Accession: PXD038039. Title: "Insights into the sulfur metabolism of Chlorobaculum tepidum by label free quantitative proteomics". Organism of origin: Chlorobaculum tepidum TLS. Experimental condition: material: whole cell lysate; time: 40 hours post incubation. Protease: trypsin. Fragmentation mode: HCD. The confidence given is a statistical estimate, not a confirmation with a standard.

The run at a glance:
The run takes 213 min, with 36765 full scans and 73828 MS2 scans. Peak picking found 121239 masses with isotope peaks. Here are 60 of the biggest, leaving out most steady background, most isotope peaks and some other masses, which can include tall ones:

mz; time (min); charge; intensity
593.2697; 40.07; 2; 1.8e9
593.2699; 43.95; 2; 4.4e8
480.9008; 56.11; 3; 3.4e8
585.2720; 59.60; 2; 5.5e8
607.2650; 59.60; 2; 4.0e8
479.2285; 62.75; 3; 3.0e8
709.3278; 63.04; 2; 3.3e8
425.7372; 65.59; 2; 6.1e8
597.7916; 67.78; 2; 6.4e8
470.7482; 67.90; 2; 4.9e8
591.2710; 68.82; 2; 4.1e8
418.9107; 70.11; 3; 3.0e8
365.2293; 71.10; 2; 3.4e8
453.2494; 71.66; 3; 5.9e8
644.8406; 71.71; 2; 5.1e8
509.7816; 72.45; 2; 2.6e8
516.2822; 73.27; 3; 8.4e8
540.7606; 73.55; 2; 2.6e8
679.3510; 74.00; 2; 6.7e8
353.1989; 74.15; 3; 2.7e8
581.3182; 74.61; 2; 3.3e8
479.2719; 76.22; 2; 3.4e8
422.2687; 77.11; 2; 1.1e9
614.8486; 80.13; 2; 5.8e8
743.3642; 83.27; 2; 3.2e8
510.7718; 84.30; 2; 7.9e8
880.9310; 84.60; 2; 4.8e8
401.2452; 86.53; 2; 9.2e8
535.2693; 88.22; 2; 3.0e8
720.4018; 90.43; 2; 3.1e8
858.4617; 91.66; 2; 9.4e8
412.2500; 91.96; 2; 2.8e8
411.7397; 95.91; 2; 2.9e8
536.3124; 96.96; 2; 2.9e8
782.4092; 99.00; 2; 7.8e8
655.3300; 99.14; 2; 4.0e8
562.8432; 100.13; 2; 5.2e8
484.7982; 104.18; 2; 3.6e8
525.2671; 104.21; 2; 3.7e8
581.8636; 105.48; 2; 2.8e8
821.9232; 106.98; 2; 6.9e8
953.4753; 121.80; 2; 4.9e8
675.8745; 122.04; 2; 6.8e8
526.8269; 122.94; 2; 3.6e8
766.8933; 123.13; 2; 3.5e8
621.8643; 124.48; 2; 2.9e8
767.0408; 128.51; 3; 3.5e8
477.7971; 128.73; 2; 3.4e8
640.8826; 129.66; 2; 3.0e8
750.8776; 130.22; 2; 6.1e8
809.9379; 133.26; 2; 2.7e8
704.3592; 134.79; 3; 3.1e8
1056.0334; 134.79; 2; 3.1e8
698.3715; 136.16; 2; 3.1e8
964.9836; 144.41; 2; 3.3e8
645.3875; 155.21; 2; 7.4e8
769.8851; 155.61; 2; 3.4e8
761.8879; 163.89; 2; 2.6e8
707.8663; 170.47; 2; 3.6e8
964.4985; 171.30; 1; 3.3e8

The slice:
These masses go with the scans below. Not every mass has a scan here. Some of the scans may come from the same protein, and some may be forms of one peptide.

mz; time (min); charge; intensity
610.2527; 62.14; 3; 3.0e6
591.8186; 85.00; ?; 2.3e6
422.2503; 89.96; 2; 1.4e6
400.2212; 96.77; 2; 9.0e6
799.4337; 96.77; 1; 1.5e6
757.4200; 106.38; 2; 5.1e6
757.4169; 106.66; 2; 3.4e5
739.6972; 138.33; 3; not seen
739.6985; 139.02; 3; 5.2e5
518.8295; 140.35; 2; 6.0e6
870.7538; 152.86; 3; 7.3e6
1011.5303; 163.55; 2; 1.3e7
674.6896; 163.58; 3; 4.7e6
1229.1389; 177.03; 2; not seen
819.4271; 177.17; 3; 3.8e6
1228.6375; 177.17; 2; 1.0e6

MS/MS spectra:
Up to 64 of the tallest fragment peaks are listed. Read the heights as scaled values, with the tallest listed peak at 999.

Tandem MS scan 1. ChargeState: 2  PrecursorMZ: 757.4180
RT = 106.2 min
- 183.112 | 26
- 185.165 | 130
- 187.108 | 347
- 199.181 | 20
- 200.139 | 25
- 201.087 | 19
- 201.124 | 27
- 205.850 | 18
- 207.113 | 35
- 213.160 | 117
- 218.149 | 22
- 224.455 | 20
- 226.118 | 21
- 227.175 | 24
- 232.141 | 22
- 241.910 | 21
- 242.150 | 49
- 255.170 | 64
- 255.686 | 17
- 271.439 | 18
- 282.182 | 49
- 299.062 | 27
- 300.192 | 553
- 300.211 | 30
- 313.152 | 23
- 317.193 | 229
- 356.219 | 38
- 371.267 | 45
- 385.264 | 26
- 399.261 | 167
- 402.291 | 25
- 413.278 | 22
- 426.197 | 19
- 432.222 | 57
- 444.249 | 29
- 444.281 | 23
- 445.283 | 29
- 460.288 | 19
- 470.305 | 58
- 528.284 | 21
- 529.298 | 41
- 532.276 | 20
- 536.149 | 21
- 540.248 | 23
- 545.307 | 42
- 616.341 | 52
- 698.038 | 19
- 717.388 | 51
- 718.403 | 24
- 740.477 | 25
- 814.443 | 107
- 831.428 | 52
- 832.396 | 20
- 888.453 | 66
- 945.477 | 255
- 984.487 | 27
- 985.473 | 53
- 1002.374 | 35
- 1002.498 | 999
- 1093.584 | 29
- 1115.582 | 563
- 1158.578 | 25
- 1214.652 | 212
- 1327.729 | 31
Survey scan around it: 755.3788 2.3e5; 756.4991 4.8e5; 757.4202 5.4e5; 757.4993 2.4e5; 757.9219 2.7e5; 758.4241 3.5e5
Peak labels: [(185.165, "internal-VI-CO"), (187.108, "b2+"), (213.160, "internal-VI"), (282.182, "b3-H2O+"), (300.192, "b3+"), (317.193, "y3+"), (371.267, "a4+"), (399.261, "b4+"), (432.222, "y4+"), (528.284, "y5-NH3+"), (545.307, "y5+"), (616.341, "y6+"), (717.388, "y7+"), (831.428, "y8+"), (888.453, "y9+"), (945.477, "y10+"), (984.487, "y11-H2O+"), (985.473, "y11-NH3+"), (1002.498, "y11+"), (1115.582, "y12+"), (1214.652, "y13+"), (1327.729, "y14+")]
ID: SVIVIGGGNTAIDAAR [99%]
Protein: Glutamate synthase, small subunit, putative (CT0282, Q8KFP0)

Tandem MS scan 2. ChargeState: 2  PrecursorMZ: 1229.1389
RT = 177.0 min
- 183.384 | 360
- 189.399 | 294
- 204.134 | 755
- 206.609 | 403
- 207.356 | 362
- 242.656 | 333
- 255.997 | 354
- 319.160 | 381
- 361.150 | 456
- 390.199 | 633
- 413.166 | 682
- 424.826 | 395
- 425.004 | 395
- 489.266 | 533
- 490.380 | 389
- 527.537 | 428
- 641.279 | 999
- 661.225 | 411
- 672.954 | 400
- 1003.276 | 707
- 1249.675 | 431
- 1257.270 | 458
Peak labels: [(204.134, "y2+"), (319.160, "y3+"), (390.199, "y4+"), (413.166, "internal-PGEE"), (489.266, "y5+"), (641.279, "internal-PGEELD")]
ID: LGIPGEELDGVQSGIGFLANVADGK at M+1 [60%]
Protein: Glutamate synthase, small subunit, putative (CT0282, Q8KFP0), if the peptide is right

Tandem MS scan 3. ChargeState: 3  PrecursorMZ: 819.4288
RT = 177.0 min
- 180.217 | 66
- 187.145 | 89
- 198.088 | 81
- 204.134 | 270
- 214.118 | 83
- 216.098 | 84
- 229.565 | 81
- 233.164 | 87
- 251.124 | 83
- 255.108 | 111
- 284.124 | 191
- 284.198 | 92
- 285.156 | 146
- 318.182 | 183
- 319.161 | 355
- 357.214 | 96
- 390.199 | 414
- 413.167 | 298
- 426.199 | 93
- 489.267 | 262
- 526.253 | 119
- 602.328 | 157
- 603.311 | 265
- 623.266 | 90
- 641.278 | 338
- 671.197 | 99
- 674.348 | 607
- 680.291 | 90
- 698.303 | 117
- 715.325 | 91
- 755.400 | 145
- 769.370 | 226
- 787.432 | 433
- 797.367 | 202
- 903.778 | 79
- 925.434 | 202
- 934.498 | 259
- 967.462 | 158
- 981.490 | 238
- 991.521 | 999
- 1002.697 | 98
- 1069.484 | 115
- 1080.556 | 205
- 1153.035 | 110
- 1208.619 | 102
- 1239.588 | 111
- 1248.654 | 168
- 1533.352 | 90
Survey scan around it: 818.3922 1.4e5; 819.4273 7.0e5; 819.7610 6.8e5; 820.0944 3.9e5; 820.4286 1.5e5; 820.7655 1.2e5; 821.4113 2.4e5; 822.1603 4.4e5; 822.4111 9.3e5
Peak labels: [(198.088, "internal-QS-H2O"), (204.134, "y2+"), (214.118, "internal-NV"), (216.098, "internal-QS"), (284.124, "internal-PGE"), (284.198, "b3+"), (285.156, "internal-GVQ"), (318.182, "internal-IGF"), (319.161, "y3+"), (390.199, "y4+"), (413.167, "internal-PGEE"), (489.267, "y5+"), (526.253, "internal-PGEEL"), (603.311, "y6+"), (641.278, "internal-PGEELD"), (674.348, "y7+"), (787.432, "y8+"), (934.498, "y9+"), (981.490, "b10+"), (991.521, "y10+"), (1080.556, "b11+"), (1208.619, "b12+"), (1248.654, "y13+")]
ID: LGIPGEELDGVQSGIGFLANVADGK [99%]
Protein: Glutamate synthase, small subunit, putative (CT0282, Q8KFP0)

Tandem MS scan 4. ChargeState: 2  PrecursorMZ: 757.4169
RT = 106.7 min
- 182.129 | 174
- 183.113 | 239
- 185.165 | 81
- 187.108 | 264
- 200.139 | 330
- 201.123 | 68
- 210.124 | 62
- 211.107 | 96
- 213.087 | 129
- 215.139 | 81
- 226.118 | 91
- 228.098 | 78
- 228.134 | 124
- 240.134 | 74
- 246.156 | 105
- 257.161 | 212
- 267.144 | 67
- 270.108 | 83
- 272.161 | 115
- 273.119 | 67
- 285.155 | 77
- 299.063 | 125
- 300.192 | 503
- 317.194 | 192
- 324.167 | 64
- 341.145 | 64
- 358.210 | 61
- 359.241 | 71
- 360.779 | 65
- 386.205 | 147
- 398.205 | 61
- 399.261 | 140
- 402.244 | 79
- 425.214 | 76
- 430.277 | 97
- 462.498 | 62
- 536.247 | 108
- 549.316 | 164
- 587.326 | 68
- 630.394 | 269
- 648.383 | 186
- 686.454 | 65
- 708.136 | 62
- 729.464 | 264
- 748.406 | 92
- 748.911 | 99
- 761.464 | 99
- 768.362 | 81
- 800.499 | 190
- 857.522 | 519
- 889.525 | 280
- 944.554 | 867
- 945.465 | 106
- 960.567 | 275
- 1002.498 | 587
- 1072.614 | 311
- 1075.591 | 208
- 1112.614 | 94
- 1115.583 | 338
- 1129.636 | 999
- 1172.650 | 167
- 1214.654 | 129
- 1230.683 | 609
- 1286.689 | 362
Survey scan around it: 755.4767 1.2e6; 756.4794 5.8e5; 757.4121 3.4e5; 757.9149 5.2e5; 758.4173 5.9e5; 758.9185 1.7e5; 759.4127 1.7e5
The same precursor as scan 1. Shared peaks include scan 1's b2+, b3+, b4+, y3+, y11+, y12+ and y13+.
Peak labels: [(187.108, "b2+"), (228.134, "internal-IGG"), (246.156, "y2+"), (273.119, "internal-GNT"), (300.192, "b3+"), (317.194, "y3+"), (399.261, "b4+"), (748.911, "p-NH3++"), (1002.498, "y11+"), (1115.583, "y12+"), (1214.654, "y13+")]
ID: SVIVIGGGNTAIDAAR [90%]
Protein: Glutamate synthase, small subunit, putative (CT0282, Q8KFP0)
Further peaks fit a co-eluting peptide: GGGLTGQSGAVSLAIAR [z=2] - b4+ 285.155, y3+ 359.241, b5+ 386.205, y4+ 430.277, y6+ 630.394, y7+ 729.464, y8+ 800.499, y9+ 857.522, y10+ 944.554, y11+ 1072.614, y12+ 1129.636, y13+ 1230.683

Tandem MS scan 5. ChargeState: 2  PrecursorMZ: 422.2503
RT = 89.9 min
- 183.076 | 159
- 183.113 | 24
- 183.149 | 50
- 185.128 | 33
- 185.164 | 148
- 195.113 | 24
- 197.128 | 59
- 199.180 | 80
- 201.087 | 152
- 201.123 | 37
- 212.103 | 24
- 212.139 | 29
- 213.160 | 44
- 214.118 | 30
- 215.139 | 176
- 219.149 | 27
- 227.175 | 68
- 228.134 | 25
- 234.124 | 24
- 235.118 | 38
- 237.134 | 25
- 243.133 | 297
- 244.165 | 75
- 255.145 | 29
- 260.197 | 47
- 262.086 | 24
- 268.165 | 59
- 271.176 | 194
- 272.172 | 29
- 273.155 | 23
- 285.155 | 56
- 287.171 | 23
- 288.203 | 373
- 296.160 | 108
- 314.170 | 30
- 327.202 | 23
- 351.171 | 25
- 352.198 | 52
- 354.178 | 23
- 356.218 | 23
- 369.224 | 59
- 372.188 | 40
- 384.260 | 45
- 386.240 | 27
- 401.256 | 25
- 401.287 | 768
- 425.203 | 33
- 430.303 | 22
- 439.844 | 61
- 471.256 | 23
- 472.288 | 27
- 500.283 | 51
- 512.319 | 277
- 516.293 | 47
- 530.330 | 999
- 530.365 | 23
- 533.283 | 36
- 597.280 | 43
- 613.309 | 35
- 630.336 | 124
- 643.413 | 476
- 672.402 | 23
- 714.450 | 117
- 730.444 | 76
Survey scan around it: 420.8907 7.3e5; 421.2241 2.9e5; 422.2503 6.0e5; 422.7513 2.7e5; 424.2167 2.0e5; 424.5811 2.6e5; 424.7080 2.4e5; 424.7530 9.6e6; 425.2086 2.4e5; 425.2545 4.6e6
Peak labels: [(183.076, "b2-H2O+"), (185.128, "internal-AL"), (199.180, "internal-II-CO"), (201.087, "b2+"), (215.139, "internal-LE-CO"), (227.175, "internal-II"), (243.133, "internal-LE"), (271.176, "y2-NH3+"), (288.203, "y2+"), (296.160, "b3-H2O+"), (314.170, "b3+"), (356.218, "internal-LEI"), (384.260, "y3-NH3+"), (401.287, "y3+"), (425.203, "b4-H2O+"), (512.319, "y4-H2O+"), (530.330, "y4+"), (643.413, "y5+"), (714.450, "y6+")]
ID: EALEIIR [99%]
Protein: Glutamate synthase, small subunit, putative (CT0282, Q8KFP0)

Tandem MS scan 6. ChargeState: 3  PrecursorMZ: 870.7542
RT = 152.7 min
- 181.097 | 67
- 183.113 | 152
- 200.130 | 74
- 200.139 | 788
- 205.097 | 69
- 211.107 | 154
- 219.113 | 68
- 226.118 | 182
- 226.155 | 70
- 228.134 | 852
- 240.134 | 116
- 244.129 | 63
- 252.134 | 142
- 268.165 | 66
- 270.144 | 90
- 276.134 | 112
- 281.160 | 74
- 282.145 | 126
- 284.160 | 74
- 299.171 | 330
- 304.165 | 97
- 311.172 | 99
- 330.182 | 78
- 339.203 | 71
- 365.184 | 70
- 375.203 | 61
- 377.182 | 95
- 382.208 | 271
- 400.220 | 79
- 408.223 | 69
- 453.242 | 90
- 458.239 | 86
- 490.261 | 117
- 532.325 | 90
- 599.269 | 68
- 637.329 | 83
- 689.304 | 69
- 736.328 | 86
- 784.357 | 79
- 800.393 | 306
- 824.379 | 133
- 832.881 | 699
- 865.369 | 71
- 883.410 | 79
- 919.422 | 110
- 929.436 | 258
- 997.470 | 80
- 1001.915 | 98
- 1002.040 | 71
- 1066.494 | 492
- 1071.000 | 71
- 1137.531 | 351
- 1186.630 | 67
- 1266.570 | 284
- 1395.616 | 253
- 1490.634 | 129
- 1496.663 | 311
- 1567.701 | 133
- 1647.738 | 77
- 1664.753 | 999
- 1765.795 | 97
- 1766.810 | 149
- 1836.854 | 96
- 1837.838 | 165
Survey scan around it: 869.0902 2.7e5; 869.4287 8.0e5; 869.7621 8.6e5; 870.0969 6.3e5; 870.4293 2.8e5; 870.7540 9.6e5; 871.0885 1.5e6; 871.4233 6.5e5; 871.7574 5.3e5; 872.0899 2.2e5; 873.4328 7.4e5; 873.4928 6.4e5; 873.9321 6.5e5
Peak labels: [(200.139, "a2+"), (205.097, "internal-FG"), (211.107, "b2-NH3+"), (219.113, "internal-AF"), (226.118, "internal-ATA-H2O"), (228.134, "b2+"), (244.129, "internal-ATA"), (252.134, "internal-ATP-H2O"), (270.144, "internal-ATP"), (276.134, "internal-AFG"), (281.160, "b3-H2O+"), (282.145, "b3-NH3+"), (299.171, "b3+"), (304.165, "internal-FGV"), (375.203, "internal-AFGV"), (377.182, "internal-TAFG"), (382.208, "b4-H2O+"), (400.220, "b4+"), (453.242, "b5-H2O+"), (490.261, "y4+"), (599.269, "internal-PATEEA"), (637.329, "y5+"), (689.304, "y11-H2O++"), (784.357, "y13++"), (800.393, "y6+"), (832.881, "y14++"), (883.410, "y15++"), (929.436, "y7+"), (1066.494, "y8+"), (1137.531, "y9+"), (1266.570, "y10+"), (1395.616, "y11+"), (1496.663, "y12+"), (1567.701, "y13+"), (1647.738, "y14-NH3+"), (1664.753, "y14+"), (1765.795, "y15+"), (1766.810, "y15+ 13C"), (1836.854, "y16+")]
ID: NLATAFGVATPATEEAHEYFSIDR [99%]
Protein: Glutamate synthase, small subunit, putative (CT0282, Q8KFP0)

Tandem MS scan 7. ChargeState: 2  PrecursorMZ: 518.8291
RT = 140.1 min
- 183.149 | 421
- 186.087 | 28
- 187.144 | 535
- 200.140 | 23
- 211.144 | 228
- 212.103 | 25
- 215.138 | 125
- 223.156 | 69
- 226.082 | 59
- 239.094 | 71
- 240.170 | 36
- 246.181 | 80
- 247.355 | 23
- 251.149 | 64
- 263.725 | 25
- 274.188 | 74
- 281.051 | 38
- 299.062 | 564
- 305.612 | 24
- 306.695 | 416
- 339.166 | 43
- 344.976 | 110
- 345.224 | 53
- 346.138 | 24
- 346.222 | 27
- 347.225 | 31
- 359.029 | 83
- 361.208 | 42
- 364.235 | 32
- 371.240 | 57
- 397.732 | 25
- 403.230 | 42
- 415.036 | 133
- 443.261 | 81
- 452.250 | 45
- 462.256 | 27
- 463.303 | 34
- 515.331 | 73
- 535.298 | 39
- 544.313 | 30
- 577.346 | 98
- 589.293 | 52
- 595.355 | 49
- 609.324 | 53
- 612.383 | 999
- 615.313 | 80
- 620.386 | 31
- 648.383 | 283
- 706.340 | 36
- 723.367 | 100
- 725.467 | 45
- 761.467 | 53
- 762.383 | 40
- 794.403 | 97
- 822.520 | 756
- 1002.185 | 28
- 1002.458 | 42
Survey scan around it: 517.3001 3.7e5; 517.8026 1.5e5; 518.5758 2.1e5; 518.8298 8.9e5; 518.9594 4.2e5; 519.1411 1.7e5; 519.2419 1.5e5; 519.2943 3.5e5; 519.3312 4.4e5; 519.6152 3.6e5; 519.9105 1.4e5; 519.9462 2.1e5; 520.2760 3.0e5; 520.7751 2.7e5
Peak labels: [(183.149, "internal-IP-CO"), (187.144, "a2+"), (211.144, "internal-IP"), (215.138, "b2+"), (306.695, "y6++"), (345.224, "y3+"), (515.331, "y5+"), (595.355, "y6-NH3+"), (612.383, "y6+"), (725.467, "y7+"), (822.520, "y8+")]
ID: TIPLPGILGR [99%]
Protein: Glutamate synthase, small subunit, putative (CT0282, Q8KFP0)
Further peaks fit a co-eluting peptide: HIIVGGAIANFTDVK [z=3] - y2+ 246.181, b2+ 251.149, y3+ 361.208, b3+ 364.235, y4+ 462.256, b4+ 463.303, b6+ 577.346, y5+ 609.324, b7+ 648.383, y6+ 723.367, b8+ 761.467, y7+ 794.403

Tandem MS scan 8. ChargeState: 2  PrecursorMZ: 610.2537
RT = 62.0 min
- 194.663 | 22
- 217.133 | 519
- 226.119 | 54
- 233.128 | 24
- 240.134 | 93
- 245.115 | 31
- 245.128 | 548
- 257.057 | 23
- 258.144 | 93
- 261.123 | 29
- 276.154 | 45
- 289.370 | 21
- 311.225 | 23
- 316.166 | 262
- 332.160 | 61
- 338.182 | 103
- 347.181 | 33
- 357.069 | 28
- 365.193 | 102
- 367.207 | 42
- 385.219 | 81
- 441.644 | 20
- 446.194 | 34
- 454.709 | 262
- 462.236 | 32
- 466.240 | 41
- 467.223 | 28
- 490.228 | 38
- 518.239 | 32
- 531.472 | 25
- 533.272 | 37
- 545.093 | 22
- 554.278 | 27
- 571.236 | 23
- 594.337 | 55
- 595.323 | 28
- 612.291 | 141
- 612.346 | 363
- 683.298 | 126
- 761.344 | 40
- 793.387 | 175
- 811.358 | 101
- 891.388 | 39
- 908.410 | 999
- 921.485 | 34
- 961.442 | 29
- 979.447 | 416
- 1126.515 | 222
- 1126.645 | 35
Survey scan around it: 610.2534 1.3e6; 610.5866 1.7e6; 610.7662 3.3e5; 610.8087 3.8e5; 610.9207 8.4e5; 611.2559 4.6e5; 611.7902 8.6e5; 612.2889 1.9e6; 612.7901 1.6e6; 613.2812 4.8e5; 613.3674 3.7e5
Peak labels: none made
ID: not identified

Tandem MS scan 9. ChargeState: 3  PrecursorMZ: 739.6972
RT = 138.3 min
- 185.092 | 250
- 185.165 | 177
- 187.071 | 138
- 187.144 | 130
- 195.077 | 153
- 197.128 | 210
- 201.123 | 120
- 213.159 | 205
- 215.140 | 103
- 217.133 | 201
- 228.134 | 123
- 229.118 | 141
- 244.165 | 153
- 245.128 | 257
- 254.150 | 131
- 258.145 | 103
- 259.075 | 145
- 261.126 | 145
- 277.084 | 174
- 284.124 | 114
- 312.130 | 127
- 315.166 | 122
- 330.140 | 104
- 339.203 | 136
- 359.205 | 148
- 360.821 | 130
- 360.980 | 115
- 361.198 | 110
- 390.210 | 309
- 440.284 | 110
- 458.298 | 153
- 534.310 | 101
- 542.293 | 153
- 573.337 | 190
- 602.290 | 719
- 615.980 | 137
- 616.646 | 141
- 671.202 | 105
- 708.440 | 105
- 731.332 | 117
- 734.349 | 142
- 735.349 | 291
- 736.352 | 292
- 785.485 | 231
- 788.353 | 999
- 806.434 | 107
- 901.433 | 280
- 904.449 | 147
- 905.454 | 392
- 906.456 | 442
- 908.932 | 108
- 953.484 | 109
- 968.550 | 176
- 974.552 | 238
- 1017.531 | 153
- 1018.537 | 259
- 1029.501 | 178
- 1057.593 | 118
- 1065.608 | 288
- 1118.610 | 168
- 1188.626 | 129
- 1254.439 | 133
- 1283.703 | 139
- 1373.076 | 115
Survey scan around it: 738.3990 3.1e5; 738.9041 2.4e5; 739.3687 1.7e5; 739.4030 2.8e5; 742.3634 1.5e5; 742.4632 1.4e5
Peak labels: [(284.124, "internal-GEP"), (312.130, "b4-H2O+"), (315.166, "internal-NSL"), (330.140, "b4+"), (390.210, "y4+"), (542.293, "b6+"), (602.290, "y6+"), (731.332, "y7+"), (788.353, "y8+"), (901.433, "y9+"), (1029.501, "y10+")]
ID: GANSLVVTAVEM[Oxidation]QLGEPDASGR [90%]
Protein: Glutamate synthase, small subunit, putative (CT0282, Q8KFP0)
Further peaks fit a co-eluting peptide: VLM[Oxidation]VLGIPYDSPR [z=2] - b2+ 213.159, y3+ 359.205, y6+ 734.349, y8+ 904.449, y9+ 1017.531

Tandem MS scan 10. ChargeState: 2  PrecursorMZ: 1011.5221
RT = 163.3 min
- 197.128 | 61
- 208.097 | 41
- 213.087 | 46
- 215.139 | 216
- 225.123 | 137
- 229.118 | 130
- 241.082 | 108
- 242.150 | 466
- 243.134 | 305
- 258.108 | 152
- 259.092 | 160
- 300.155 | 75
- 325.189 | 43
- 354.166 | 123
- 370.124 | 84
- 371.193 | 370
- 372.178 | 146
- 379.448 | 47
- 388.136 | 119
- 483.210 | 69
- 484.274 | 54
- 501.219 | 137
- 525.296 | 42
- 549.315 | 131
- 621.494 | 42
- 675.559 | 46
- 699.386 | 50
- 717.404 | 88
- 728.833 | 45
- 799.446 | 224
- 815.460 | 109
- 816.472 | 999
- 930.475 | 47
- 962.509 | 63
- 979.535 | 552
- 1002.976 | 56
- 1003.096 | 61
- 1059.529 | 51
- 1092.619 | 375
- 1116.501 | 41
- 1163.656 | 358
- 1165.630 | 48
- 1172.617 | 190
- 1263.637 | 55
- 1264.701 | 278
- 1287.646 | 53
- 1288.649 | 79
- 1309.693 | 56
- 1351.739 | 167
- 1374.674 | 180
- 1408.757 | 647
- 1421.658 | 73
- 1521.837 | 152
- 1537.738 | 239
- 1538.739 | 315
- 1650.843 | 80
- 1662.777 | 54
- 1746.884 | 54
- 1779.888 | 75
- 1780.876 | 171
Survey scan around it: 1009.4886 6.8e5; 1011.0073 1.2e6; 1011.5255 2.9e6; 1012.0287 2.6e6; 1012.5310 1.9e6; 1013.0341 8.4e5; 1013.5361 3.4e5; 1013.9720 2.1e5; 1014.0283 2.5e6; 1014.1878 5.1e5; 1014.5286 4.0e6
Peak labels: [(215.139, "a2+"), (225.123, "b2-H2O+"), (241.082, "internal-EE-H2O"), (242.150, "internal-IGA"), (243.134, "b2+"), (259.092, "internal-EE"), (300.155, "internal-ELG"), (325.189, "internal-PGIG"), (354.166, "b3-H2O+"), (370.124, "internal-EEE-H2O"), (372.178, "b3+"), (388.136, "internal-EEE"), (483.210, "b4-H2O+"), (501.219, "b4+"), (549.315, "y5+"), (799.446, "y8-NH3+"), (816.472, "y8+"), (962.509, "y9-NH3+"), (979.535, "y9+"), (1092.619, "y10+"), (1163.656, "y11+"), (1264.701, "y12+"), (1351.739, "y13+"), (1408.757, "y14+"), (1521.837, "y15+")]
ID: IEEELGSTALYPGIGAFRV [90%]
Protein: Enolase 2 (eno2, Q8KG25)

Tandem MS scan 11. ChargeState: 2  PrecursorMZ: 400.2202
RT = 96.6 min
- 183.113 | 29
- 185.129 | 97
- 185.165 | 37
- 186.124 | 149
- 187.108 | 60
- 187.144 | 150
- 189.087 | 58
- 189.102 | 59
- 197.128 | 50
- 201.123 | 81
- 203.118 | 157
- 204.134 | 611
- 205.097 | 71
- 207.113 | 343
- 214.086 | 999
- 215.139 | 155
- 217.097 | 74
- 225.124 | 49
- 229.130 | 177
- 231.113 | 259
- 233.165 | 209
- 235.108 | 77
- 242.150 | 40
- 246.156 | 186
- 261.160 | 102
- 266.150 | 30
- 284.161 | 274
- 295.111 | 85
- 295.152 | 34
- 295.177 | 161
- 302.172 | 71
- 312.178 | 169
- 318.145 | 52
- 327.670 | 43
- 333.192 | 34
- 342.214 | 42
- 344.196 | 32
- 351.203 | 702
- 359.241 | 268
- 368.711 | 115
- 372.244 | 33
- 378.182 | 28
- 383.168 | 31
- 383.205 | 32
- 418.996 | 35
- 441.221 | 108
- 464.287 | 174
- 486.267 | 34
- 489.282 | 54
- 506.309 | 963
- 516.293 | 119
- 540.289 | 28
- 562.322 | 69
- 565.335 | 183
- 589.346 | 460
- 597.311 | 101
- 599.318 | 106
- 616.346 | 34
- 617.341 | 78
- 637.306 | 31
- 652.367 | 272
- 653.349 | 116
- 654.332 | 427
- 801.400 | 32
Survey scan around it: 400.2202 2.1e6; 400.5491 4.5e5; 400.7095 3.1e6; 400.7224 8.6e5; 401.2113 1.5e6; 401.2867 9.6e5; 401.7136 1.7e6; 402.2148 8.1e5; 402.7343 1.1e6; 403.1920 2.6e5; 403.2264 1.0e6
Peak labels: [(186.124, "y2-H2O+"), (187.108, "y2-NH3+"), (204.134, "y2+"), (207.113, "a2+"), (217.097, "b2-H2O+"), (235.108, "b2+"), (284.161, "internal-STL-H2O"), (302.172, "internal-STL"), (318.145, "b3-H2O+"), (333.192, "y3-H2O+"), (351.203, "y3+"), (464.287, "y4+"), (565.335, "y5+"), (652.367, "y6+")]
ID: FSTLFGK [99%]
Protein: Glutamate synthase, small subunit, putative (CT0282, Q8KFP0)

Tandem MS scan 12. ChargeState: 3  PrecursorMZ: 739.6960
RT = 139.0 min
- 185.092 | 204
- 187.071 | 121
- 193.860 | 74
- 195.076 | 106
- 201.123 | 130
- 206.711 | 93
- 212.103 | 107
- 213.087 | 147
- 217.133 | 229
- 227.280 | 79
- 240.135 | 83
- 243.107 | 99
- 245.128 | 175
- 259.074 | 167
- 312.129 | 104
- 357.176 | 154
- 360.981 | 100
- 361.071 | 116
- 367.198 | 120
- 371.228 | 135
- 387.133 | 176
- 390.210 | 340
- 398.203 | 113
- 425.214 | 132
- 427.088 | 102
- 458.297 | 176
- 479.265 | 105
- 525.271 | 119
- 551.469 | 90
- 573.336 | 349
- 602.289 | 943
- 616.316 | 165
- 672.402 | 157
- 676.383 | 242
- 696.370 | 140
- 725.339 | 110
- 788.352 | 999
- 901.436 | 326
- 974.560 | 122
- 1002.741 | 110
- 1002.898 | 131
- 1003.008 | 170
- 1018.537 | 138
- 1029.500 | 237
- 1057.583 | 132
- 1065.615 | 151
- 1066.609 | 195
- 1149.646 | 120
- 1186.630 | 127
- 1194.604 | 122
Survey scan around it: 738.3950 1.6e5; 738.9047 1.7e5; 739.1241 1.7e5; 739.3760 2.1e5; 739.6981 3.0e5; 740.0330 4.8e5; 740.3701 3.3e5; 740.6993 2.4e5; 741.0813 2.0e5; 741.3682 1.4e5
Same precursor as scan 9. The peaks in common include that scan's y4+, y6+, y8+, y9+ and y10+.
Peak labels: [(243.107, "b3+"), (312.129, "b4-H2O+"), (371.228, "internal-VVTA"), (390.210, "y4+"), (425.214, "b5-H2O+"), (525.271, "b6-NH3+"), (602.289, "y6+"), (788.352, "y8+"), (901.436, "y9+"), (1029.500, "y10+")]
ID: GANSLVVTAVEM[Oxidation]QLGEPDASGR [90%]
Protein: Glutamate synthase, small subunit, putative (CT0282, Q8KFP0)

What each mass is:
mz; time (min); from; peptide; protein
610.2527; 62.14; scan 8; unknown; -
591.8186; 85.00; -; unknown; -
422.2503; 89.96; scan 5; EALEIIR; Glutamate synthase, small subunit, putative (Q8KFP0)
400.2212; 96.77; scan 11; FSTLFGK; Glutamate synthase, small subunit, putative (Q8KFP0)
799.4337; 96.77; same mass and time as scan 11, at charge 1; FSTLFGK; Glutamate synthase, small subunit, putative (Q8KFP0)
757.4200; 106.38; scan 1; SVIVIGGGNTAIDAAR; Glutamate synthase, small subunit, putative (Q8KFP0)
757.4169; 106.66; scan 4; SVIVIGGGNTAIDAAR; Glutamate synthase, small subunit, putative (Q8KFP0)
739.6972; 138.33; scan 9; GANSLVVTAVEM[Oxidation]QLGEPDASGR; Glutamate synthase, small subunit, putative (Q8KFP0)
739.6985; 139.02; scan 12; GANSLVVTAVEM[Oxidation]QLGEPDASGR; Glutamate synthase, small subunit, putative (Q8KFP0)
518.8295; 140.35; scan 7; TIPLPGILGR; Glutamate synthase, small subunit, putative (Q8KFP0)
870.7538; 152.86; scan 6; NLATAFGVATPATEEAHEYFSIDR; Glutamate synthase, small subunit, putative (Q8KFP0)
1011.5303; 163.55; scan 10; IEEELGSTALYPGIGAFRV; eno2
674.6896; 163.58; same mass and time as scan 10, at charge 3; IEEELGSTALYPGIGAFRV; eno2
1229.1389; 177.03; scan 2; LGIPGEELDGVQSGIGFLANVADGK at M+1 (uncertain); Glutamate synthase, small subunit, putative (Q8KFP0), if the peptide is right
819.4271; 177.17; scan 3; LGIPGEELDGVQSGIGFLANVADGK; Glutamate synthase, small subunit, putative (Q8KFP0)
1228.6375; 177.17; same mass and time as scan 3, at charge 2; LGIPGEELDGVQSGIGFLANVADGK; Glutamate synthase, small subunit, putative (Q8KFP0)

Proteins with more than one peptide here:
- Scans 1, 3, 4, 5, 6, 7, 9, 11 and 12: 7 peptides of Glutamate synthase, small subunit, putative (CT0282, Q8KFP0). These scans cover residues 57-63, 65-74, 190-196, 222-246, 253-268, 318-339 and 513-536 of its 582 residues. Scan 2 may belong here too.